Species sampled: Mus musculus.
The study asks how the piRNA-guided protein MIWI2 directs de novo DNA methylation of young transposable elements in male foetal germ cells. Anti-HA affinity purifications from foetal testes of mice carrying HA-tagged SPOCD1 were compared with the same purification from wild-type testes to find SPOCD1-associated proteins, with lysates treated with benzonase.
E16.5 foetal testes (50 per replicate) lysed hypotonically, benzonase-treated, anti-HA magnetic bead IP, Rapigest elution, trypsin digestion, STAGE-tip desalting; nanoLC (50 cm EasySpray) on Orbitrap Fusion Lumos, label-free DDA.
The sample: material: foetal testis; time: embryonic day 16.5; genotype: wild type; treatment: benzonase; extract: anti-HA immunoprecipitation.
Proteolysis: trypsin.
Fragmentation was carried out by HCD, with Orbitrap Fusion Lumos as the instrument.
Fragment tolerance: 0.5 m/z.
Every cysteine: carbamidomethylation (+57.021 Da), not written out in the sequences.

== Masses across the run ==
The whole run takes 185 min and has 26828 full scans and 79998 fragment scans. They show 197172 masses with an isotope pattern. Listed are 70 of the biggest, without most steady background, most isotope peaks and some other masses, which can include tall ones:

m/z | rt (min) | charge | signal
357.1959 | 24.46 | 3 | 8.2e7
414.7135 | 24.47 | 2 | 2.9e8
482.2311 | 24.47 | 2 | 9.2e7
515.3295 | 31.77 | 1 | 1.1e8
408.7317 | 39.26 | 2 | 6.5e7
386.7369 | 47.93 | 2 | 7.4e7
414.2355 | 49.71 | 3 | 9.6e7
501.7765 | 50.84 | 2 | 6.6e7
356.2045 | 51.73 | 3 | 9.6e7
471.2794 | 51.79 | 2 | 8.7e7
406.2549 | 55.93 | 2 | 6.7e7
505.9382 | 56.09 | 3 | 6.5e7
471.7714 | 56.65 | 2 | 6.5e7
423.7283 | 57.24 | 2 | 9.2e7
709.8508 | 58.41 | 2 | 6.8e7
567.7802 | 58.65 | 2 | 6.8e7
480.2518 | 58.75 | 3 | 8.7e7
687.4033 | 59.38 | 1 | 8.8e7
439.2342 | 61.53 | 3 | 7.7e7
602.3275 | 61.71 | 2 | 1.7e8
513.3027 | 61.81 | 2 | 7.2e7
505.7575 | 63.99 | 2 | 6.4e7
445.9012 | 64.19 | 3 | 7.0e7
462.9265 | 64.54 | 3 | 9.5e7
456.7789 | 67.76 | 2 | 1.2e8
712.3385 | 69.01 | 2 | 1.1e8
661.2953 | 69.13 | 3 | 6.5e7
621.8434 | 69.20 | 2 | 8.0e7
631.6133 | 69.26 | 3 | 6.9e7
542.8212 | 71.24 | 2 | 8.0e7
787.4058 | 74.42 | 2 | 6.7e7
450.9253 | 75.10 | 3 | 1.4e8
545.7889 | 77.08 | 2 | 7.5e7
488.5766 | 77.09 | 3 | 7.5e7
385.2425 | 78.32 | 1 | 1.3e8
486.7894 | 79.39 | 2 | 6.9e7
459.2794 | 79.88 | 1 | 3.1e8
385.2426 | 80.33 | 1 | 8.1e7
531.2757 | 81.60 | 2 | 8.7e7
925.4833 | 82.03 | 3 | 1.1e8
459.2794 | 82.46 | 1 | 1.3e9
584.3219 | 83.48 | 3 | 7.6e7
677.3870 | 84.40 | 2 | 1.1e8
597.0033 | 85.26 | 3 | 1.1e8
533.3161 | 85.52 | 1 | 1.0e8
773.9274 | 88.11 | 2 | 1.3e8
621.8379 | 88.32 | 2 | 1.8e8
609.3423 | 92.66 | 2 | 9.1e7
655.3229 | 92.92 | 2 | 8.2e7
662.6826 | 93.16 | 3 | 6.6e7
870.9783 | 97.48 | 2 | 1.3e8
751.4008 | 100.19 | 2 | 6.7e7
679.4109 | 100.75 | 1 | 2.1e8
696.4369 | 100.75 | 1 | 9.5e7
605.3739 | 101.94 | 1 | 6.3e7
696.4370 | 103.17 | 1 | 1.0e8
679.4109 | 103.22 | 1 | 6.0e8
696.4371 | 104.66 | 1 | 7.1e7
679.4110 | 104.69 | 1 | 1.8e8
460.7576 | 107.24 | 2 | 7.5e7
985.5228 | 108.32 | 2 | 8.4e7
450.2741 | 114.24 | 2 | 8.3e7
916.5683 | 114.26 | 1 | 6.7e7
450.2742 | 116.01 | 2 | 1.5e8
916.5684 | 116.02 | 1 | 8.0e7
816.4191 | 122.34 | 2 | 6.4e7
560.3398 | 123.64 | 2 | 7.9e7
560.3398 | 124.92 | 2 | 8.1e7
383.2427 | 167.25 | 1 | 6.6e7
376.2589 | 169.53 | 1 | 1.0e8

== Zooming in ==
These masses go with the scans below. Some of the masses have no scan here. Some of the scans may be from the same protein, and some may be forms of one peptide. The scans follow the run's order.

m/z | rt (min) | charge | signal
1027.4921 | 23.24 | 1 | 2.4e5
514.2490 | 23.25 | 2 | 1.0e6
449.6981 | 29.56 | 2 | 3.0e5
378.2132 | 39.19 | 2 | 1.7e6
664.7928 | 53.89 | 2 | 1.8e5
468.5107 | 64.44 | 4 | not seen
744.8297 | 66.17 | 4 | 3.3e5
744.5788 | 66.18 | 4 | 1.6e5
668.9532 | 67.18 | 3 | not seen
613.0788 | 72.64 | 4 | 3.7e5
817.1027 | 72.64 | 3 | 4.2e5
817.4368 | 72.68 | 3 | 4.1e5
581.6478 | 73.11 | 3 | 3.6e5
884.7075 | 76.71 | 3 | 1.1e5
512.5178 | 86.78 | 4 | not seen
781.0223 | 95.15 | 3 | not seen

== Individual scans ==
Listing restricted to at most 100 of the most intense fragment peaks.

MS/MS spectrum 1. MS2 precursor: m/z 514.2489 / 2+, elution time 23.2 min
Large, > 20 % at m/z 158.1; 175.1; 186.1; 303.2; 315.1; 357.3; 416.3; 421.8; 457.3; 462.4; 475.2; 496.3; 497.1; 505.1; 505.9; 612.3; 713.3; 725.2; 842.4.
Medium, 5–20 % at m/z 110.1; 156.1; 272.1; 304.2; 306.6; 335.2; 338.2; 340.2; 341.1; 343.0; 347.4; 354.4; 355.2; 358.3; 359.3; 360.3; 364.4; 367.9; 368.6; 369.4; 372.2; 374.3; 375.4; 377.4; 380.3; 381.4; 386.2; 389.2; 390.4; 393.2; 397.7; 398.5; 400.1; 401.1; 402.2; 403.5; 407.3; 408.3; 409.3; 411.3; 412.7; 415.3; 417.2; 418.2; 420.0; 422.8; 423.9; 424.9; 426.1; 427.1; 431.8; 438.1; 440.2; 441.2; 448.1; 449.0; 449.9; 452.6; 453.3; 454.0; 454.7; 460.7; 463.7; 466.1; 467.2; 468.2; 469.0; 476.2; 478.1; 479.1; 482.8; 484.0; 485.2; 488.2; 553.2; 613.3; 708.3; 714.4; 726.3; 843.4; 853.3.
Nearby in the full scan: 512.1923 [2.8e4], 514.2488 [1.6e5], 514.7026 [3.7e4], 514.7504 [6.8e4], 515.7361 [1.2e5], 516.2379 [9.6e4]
Best match: NAETHGDKR
How sure: confident
Close rivals: n/a
From: Superkiller complex protein 3 (Skic3, F8VPK0)
Peaks accounted for:
175.1  y1
303.2  y2
475.2  y4
612.3  y5
713.3  y6
357.3  y6(2+)
842.4  y7
421.8  y7(2+)
457.3  y8(2+)
186.1  b2
315.1  b3
416.3  b4
553.2  b5
725.2  b7
853.3  b8
708.3  b7-NH3
158.1  a2 or y1-NH3
505.1  precursor-H2O(2+)
110.1  Imm-H
476.2  y4 iso1
613.3  y5 iso1
714.4  y6 iso1
726.3  b7 iso1
843.4  y7 iso1

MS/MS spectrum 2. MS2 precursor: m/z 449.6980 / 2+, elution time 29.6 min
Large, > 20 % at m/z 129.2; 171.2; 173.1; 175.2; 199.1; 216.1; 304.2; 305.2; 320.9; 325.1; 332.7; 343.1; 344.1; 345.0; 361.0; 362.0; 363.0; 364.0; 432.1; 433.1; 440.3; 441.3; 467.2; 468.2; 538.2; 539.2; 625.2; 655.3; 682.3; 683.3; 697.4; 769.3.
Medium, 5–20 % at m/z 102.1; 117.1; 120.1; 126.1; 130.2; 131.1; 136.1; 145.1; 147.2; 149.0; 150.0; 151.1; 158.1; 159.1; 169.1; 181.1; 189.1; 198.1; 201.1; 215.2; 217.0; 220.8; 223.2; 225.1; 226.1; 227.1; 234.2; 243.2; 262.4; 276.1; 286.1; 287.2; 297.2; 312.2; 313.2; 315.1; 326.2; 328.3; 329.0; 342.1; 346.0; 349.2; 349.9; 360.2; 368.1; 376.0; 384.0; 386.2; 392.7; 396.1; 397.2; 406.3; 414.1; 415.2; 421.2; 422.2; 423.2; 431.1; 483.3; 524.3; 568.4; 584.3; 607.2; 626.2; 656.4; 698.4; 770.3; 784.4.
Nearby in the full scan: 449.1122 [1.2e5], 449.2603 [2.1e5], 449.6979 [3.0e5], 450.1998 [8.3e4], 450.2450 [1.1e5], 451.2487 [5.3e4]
Best match: ESGSAYER
How sure: confident
Close rivals: n/a
From: Superkiller complex protein 3 (Skic3, F8VPK0)
Peaks accounted for:
175.2  y1
304.2  y2
467.2  y3
538.2  y4
625.2  y5
682.3  y6
769.3  y7
217.0  b2
361.0  b4
432.1  b5
158.1  y1-NH3
286.1  y2-H2O
607.2  y5-H2O
199.1  b2-H2O
343.1  b4-H2O
189.1  a2
440.3  precursor-H2O(2+)
136.1  Imm-Y
468.2  y3 iso1
539.2  y4 iso1
626.2  y5 iso1
683.3  y6 iso1
770.3  y7 iso1

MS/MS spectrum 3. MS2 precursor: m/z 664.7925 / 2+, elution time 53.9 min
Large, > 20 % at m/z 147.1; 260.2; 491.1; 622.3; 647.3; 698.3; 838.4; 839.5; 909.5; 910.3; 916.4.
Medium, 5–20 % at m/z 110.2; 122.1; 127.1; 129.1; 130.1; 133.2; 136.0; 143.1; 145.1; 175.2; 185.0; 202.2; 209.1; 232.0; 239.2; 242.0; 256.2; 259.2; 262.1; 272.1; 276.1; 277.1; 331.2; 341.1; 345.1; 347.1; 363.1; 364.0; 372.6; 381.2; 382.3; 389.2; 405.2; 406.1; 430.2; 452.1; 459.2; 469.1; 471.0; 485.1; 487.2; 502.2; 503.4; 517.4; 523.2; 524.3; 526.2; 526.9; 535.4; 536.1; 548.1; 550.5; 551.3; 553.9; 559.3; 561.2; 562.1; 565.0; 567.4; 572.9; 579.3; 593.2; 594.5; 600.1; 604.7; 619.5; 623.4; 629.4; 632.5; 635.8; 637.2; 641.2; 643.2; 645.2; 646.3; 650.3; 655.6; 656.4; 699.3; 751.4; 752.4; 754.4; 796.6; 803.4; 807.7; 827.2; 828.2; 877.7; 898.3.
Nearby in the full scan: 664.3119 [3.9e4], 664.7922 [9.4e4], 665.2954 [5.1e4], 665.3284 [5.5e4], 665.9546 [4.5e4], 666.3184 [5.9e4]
Best match: GSDCASEYQALK
How sure: confident
Close rivals: n/a
From: Expressed sequence AU015836 (AU015836, B1ASY6)
Peaks accounted for:
147.1  y1
260.2  y2
331.2  y3
459.2  y4
622.3  y5
751.4  y6
838.4  y7
909.5  y8
535.4  y9(2+)
145.1  b2
491.1  b5
129.1  y1-H2O
127.1  b2-H2O
242.0  b3-H2O
232.0  a3
136.0  Imm-Y
623.4  y5 iso1
752.4  y6 iso1
839.5  y7 iso1
910.3  y8 iso1

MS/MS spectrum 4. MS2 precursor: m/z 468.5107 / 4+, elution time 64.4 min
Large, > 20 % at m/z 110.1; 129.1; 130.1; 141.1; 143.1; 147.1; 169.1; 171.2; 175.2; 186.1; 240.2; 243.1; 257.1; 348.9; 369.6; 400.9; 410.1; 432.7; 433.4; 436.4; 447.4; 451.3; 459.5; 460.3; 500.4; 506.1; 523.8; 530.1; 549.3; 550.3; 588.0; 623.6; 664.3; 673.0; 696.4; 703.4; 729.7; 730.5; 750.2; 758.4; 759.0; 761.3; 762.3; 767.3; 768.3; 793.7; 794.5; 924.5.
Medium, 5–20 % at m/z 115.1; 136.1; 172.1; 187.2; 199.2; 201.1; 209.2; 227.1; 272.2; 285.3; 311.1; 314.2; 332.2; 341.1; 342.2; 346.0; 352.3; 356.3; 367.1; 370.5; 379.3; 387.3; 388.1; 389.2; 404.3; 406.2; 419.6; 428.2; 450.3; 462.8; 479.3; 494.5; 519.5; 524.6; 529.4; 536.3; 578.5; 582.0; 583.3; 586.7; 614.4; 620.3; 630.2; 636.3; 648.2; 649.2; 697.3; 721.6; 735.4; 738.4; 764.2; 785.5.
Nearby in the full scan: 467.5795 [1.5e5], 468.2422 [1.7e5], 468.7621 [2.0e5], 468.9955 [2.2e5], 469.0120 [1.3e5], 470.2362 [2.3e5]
Best match: GGAVAGNVAHILDLNHGKK
How sure: confident
Close rivals: n/a
From: Superkiller complex protein 3 (Skic3, F8VPK0)
Peaks accounted for:
147.1  y1
332.2  y3
583.3  y5
696.4  y6
924.5  y8
519.5  y9(2+)
588.0  y10(2+)
623.6  y11(2+)
673.0  y12(2+)
758.4  y14(2+)
506.1  y14(3+)
115.1  b2
186.1  b3
356.3  b5
129.1  y1-H2O
451.3  y4-H2O
257.1  y2-H2O or a4
110.1  Imm-H

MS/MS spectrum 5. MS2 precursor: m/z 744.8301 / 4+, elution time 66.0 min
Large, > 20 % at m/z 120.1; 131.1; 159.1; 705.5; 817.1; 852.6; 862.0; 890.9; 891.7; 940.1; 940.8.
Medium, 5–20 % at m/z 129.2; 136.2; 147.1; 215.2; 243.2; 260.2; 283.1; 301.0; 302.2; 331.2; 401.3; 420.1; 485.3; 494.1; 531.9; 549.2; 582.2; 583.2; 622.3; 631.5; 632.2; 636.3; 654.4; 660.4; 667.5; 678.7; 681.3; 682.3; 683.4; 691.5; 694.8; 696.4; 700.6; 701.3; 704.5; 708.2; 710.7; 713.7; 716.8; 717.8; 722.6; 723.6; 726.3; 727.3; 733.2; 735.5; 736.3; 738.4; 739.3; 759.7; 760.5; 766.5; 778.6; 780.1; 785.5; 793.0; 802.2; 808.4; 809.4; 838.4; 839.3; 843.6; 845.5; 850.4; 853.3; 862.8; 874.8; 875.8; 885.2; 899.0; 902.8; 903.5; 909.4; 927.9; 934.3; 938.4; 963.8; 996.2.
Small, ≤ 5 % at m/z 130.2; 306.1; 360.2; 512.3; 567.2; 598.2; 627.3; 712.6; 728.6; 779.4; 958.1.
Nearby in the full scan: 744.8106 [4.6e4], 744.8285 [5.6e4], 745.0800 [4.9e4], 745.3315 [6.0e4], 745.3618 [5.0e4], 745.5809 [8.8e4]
Best match: SAFSCFHHSTEEVKGSDCASEYQALK selected as M+1
How sure: confident
Close rivals: n/a
From: Expressed sequence AU015836 (AU015836, B1ASY6)
Peaks accounted for:
147.1  y1
260.2  y2
331.2  y3
622.3  y5
838.4  y7
909.4  y8
778.6  y14(2+)
862.0  y22(3+)
890.9  y23(3+)
940.1  y24(3+)
963.8  y25(3+)
159.1  b2
306.1  b3
710.7  b12(2+)
852.6  b15(2+)
129.2  y1-H2O
131.1  a2
713.7  b19(3+) or y19(3+)
120.1  Imm-F
136.2  Imm-Y
839.3  y7 iso1

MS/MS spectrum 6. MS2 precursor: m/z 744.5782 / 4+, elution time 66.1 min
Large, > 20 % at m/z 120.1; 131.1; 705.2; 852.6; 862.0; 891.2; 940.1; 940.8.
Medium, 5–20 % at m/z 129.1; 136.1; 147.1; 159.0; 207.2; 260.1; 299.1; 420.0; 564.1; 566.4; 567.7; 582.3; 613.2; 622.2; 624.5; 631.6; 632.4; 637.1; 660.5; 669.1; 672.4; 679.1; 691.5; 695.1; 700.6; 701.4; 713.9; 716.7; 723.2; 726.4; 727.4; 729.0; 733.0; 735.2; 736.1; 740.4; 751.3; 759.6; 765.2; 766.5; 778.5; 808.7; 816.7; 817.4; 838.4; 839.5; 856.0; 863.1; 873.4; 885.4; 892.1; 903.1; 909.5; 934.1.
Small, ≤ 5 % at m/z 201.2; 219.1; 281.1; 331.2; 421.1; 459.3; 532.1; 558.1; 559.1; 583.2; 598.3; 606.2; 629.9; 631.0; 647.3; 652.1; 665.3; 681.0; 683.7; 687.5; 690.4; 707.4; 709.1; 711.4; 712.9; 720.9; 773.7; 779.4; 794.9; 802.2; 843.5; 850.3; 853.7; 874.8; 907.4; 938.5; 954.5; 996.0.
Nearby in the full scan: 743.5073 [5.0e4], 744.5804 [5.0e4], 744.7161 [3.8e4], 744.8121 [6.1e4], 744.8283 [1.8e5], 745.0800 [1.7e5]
Against scan 3, the neutral mass is about 1646.71 Da heavier. The peaks in common include scan 3's y1, y2, y3, y4, y5, y7 and y8.
Best match: SAFSCFHHSTEEVKGSDCASEYQALK
How sure: confident
Close rivals: n/a
From: Expressed sequence AU015836 (AU015836, B1ASY6)
Peaks accounted for:
147.1  y1
260.1  y2
331.2  y3
459.3  y4
622.2  y5
838.4  y7
909.5  y8
729.0  y13(2+)
907.4  y16(2+)
808.7  y21(3+)
862.0  y22(3+)
891.2  y23(3+)
940.1  y24(3+)
159.0  b2
129.1  y1-H2O
131.1  a2
120.1  Imm-F
136.1  Imm-Y
839.5  y7 iso1

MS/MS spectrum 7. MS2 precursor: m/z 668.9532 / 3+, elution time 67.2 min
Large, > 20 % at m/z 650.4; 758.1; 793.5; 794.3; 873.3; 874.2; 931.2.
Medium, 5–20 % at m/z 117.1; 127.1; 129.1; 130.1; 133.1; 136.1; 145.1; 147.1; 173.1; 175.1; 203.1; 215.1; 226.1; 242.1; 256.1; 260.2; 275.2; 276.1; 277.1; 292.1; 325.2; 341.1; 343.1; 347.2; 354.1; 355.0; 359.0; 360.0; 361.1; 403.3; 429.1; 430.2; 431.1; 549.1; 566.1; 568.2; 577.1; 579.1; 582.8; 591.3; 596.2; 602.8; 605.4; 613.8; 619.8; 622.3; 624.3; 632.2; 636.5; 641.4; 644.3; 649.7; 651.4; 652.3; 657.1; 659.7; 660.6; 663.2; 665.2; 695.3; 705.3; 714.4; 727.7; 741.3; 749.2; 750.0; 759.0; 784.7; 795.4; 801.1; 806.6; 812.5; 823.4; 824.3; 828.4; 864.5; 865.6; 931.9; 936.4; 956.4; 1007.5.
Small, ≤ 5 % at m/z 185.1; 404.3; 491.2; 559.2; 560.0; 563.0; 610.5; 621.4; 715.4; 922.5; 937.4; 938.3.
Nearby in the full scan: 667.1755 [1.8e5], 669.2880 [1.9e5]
Against scan 3, this peptide measures about 676.27 Da heavier. The peaks in common include that scan's b2, b5 and y1. Shifted by that mass, divided by the ion's charge: scan 3's y2 to 936.4 (y7 here), y3 to 1007.5 (y8 here), y9(2+) to 873.3 (y14(2+) here).
Best match: GSDCASEYQALKECMQK
How sure: confident
Close rivals: n/a
From: Expressed sequence AU015836 (AU015836, B1ASY6)
Peaks accounted for:
147.1  y1
275.2  y2
566.1  y4
695.3  y5
823.4  y6
936.4  y7
1007.5  y8
568.2  y9(2+)
649.7  y10(2+)
714.4  y11(2+)
758.1  y12(2+)
793.5  y13(2+)
873.3  y14(2+)
931.2  y15(2+)
145.1  b2
260.2  b3
491.2  b5
129.1  y1-H2O
127.1  b2-H2O
242.1  b3-H2O
117.1  a2
582.8  y14(3+) or b11-H2O(2+)
663.2  precursor-H2O(3+)
136.1  Imm-Y
937.4  y7 iso1

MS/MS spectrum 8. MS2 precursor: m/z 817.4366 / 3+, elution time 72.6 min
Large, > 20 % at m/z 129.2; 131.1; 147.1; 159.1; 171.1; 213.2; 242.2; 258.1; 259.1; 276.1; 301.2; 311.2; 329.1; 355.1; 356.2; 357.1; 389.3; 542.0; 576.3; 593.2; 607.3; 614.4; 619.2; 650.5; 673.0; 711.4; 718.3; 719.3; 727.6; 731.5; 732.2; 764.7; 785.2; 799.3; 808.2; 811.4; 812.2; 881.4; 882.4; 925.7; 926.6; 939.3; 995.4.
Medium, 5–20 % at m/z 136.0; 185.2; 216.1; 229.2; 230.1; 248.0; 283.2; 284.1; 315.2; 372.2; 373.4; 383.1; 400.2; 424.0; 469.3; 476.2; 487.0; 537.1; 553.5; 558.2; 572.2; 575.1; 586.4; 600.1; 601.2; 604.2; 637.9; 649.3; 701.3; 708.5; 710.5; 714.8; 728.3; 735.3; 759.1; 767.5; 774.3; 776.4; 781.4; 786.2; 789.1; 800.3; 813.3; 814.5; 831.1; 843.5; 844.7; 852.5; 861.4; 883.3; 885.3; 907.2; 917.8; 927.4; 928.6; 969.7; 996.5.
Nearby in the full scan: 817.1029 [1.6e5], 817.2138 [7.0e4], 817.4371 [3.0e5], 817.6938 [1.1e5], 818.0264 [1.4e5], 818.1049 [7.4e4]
Best match: SAVAASLKDKEILQNYNQSLEK selected as M+1
How sure: confident
Close rivals: n/a
From: Superkiller complex protein 3 (Skic3, F8VPK0)
Peaks accounted for:
147.1  y1
276.1  y2
389.3  y3
476.2  y4
604.2  y5
718.3  y6
881.4  y7
995.4  y8
861.4  y14(2+)
925.7  y15(2+)
764.7  y20(3+)
159.1  b2
258.1  b3
329.1  b4
400.2  b5
843.5  b9
607.3  b12(2+)
785.2  b15(2+)
586.4  y5-H2O
711.4  b8-NH3
131.1  a2
230.1  a3
811.4  precursor-H2O(3+)
136.0  Imm-Y
882.4  y7 iso1
996.5  y8 iso1

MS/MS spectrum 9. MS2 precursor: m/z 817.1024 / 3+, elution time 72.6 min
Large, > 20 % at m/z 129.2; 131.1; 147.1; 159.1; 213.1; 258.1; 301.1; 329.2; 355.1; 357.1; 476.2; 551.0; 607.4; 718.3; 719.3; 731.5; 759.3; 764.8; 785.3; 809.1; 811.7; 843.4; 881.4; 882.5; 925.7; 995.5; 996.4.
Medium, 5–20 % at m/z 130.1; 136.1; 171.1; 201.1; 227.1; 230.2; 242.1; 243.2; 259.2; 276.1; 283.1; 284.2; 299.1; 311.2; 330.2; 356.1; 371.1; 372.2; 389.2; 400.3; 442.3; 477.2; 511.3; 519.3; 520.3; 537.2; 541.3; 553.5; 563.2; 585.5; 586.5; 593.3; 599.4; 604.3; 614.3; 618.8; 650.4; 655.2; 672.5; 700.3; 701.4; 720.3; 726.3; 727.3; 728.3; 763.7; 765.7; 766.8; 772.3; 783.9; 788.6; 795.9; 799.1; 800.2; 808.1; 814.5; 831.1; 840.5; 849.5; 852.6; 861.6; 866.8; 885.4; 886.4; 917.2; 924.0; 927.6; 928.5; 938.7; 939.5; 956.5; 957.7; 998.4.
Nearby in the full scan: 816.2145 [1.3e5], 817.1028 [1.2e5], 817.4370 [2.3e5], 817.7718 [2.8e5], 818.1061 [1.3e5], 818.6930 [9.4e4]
Best match: SAVAASLKDKEILQNYNQSLEK
How sure: confident
Close rivals: n/a
From: Superkiller complex protein 3 (Skic3, F8VPK0)
Peaks accounted for:
147.1  y1
276.1  y2
389.2  y3
476.2  y4
604.3  y5
718.3  y6
881.4  y7
995.5  y8
861.6  y14(2+)
925.7  y15(2+)
764.8  y20(3+)
159.1  b2
258.1  b3
329.2  b4
400.3  b5
843.4  b9
551.0  b11(2+)
607.4  b12(2+)
311.2  b4-H2O
131.1  a2
372.2  y3-NH3 or a5
136.1  Imm-Y
719.3  y6 iso1
882.5  y7 iso1
996.4  y8 iso1

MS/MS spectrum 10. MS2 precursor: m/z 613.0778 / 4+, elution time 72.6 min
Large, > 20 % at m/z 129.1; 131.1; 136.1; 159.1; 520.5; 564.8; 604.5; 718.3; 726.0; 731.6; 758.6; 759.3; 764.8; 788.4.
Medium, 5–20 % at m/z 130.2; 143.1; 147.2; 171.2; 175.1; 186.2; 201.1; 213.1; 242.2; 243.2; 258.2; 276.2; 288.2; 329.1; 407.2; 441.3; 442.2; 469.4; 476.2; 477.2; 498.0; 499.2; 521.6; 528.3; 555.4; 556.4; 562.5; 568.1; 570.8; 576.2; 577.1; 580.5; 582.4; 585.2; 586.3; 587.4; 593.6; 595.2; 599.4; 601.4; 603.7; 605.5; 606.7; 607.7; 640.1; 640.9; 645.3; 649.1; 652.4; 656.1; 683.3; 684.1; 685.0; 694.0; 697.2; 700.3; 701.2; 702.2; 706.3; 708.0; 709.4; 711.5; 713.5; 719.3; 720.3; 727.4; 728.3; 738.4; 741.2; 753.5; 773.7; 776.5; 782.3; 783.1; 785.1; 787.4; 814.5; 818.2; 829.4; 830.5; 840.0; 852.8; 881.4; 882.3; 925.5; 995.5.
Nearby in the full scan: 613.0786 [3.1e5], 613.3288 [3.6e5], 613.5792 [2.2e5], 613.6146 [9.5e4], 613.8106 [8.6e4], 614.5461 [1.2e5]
Same neutral mass as scan 9, at another charge and at about the same time. Shared peaks include that scan's y1, y2, y4, y6, y7, y8, y15(2+) and y20(3+).
Best match: SAVAASLKDKEILQNYNQSLEK
How sure: confident
Close rivals: n/a
From: Superkiller complex protein 3 (Skic3, F8VPK0)
Peaks accounted for:
147.2  y1
276.2  y2
476.2  y4
718.3  y6
881.4  y7
441.3  y7(2+)
995.5  y8
925.5  y15(2+)
731.6  y19(3+)
764.8  y20(3+)
159.1  b2
258.2  b3
329.1  b4
785.1  b15(2+)
129.1  y1-H2O
582.4  b7-H2O
711.5  b8-NH3
131.1  a2
136.1  Imm-Y
719.3  y6 iso1
882.3  y7 iso1

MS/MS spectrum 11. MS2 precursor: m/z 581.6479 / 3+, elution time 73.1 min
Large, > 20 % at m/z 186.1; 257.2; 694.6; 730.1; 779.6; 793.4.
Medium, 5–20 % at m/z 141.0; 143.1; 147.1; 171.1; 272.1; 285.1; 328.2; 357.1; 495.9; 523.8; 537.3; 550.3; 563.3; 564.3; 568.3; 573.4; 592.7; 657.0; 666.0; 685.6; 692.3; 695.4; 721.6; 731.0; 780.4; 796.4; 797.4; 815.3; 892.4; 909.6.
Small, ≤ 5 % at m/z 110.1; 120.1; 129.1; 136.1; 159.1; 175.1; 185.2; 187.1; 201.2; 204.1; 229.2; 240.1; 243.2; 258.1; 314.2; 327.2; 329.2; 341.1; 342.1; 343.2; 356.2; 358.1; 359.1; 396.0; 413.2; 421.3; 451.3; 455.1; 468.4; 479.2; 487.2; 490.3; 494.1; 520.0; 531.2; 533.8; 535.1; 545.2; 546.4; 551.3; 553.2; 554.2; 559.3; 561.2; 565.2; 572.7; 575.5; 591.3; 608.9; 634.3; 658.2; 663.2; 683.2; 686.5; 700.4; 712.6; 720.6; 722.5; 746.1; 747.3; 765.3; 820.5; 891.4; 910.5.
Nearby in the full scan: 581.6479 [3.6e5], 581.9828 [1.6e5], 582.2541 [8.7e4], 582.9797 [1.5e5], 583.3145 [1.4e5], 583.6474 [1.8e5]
Compared with scan 4, the neutral mass is about 128.09 Da lighter. Recurring here: scan 4's b5 and y1. Moved by the same mass, divided by the ion's charge: that scan's y3 to 204.1 (y2 here), y6 to 568.3 (y5 here), y8 to 796.4 (y7 here), y14(2+) to 694.6 (y13(2+) here).
Best match: GGAVAGNVAHILDLNHGK
How sure: confident
Close rivals: n/a
From: Superkiller complex protein 3 (Skic3, F8VPK0)
Peaks accounted for:
147.1  y1
204.1  y2
568.3  y5
796.4  y7
909.6  y8
694.6  y13(2+)
730.1  y14(2+)
779.6  y15(2+)
285.1  b4
356.2  b5
413.2  b6
892.4  y8-NH3
257.2  a4
186.1  b3 or y2-H2O
110.1  Imm-H
910.5  y8 iso1

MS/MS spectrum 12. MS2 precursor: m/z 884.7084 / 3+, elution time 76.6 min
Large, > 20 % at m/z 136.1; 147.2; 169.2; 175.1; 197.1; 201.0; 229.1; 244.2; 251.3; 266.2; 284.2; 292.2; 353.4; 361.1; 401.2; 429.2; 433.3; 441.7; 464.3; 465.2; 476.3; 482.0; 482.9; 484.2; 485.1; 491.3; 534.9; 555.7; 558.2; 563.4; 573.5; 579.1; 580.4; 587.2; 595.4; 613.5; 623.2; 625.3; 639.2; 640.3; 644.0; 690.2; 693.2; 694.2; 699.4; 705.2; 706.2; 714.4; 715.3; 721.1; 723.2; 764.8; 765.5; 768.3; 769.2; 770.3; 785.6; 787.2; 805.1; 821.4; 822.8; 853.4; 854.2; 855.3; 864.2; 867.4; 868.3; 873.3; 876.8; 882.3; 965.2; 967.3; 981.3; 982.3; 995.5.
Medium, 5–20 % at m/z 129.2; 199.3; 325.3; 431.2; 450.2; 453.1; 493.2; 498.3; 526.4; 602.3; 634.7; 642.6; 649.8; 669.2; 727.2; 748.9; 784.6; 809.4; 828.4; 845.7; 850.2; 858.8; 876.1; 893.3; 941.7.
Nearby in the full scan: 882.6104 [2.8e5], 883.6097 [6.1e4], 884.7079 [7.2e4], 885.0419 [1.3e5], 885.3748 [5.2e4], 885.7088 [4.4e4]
Best match: VESHWENIETPVSYQCNDCER
How sure: confident
Close rivals: n/a
From: Zinc finger protein with KRAB and SCAN domains 3 (Zkscan3, Q91VW9)
Peaks accounted for:
175.1  y1
464.3  y3
579.1  y4
693.2  y5
853.4  y6
981.3  y7
714.4  y11(2+)
764.8  y12(2+)
229.1  b2
453.1  b4
639.2  b5
768.3  b6
882.3  b7
441.7  b7(2+)
995.5  b8
498.3  b8(2+)
613.5  b10(2+)
201.0  a2
136.1  Imm-Y

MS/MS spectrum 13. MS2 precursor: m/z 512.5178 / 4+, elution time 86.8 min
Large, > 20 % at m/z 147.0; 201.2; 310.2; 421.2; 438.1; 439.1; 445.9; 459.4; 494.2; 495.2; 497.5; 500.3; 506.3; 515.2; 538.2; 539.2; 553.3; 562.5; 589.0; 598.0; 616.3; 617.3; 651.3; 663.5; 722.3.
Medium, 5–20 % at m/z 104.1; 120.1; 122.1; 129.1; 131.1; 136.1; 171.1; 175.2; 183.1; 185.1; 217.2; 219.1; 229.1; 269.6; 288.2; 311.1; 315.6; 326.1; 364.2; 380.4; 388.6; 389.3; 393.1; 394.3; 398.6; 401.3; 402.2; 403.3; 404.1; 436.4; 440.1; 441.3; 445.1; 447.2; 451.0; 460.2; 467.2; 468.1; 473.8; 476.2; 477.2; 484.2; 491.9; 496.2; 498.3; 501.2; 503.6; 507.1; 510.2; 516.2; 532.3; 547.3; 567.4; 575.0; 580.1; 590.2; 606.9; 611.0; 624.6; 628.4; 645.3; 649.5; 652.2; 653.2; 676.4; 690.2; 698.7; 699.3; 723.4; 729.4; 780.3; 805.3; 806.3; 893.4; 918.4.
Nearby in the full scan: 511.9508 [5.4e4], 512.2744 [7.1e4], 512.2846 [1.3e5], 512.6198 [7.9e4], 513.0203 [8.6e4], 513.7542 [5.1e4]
Best match: SEQDKAHILTAMAIVEYK
How sure: confident
Close rivals: n/a
From: Superkiller complex protein 3 (Skic3, F8VPK0)
Peaks accounted for:
147.0  y1
310.2  y2
439.1  y3
538.2  y4
651.3  y5
722.3  y6
598.0  b11(2+)
663.5  b12(2+)
553.3  b10-H2O(2+)
136.1  Imm-Y
539.2  y4 iso1
652.2  y5 iso1
723.4  y6 iso1

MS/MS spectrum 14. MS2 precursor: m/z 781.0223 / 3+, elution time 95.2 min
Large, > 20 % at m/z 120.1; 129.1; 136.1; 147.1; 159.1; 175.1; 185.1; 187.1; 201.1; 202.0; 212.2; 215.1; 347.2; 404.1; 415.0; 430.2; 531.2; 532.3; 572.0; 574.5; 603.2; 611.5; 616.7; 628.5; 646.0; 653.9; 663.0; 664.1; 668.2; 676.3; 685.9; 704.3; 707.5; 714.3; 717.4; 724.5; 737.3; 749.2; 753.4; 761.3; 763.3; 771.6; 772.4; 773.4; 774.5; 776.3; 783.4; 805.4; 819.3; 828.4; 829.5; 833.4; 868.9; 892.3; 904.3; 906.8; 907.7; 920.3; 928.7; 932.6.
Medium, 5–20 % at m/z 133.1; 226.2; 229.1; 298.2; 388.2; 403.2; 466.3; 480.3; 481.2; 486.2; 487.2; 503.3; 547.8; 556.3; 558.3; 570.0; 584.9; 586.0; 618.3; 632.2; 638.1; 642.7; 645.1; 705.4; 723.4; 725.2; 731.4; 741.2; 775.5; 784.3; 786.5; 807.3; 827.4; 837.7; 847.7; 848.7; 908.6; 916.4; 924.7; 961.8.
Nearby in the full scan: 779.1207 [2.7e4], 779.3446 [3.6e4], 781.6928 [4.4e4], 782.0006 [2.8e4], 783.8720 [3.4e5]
Best match: no reliable match

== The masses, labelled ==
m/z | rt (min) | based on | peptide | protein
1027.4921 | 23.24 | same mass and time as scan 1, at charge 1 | NAETHGDKR | Skic3
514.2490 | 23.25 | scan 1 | NAETHGDKR | Skic3
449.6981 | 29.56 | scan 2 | ESGSAYER | Skic3
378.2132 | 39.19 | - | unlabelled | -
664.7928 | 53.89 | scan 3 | GSDCASEYQALK | Expressed sequence AU015836 (B1ASY6)
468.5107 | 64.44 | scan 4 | GGAVAGNVAHILDLNHGKK | Skic3
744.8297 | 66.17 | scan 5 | SAFSCFHHSTEEVKGSDCASEYQALK selected as M+1 | Expressed sequence AU015836 (B1ASY6)
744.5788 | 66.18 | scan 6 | SAFSCFHHSTEEVKGSDCASEYQALK | Expressed sequence AU015836 (B1ASY6)
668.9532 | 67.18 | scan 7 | GSDCASEYQALKECMQK | Expressed sequence AU015836 (B1ASY6)
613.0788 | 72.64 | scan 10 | SAVAASLKDKEILQNYNQSLEK | Skic3
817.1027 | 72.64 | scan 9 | SAVAASLKDKEILQNYNQSLEK | Skic3
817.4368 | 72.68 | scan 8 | SAVAASLKDKEILQNYNQSLEK selected as M+1 | Skic3
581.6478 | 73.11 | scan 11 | GGAVAGNVAHILDLNHGK | Skic3
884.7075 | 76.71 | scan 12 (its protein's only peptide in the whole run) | VESHWENIETPVSYQCNDCER | Zkscan3 (rests on one peptide)
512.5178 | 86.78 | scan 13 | SEQDKAHILTAMAIVEYK | Skic3
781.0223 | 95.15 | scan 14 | unlabelled | -

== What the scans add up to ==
- Scans 1, 2, 4, 8, 9, 10, 11 and 13: 6 peptides of Superkiller complex protein 3 (Skic3, F8VPK0). These scans cover residues 1069-1076, 1083-1100, 1212-1230, 1304-1325 and 1544-1552 of its 1563 residues.
- Scans 3, 5, 6 and 7: 3 peptides of Expressed sequence AU015836 (AU015836, B1ASY6). These scans cover residues 70-100 of its 285 residues.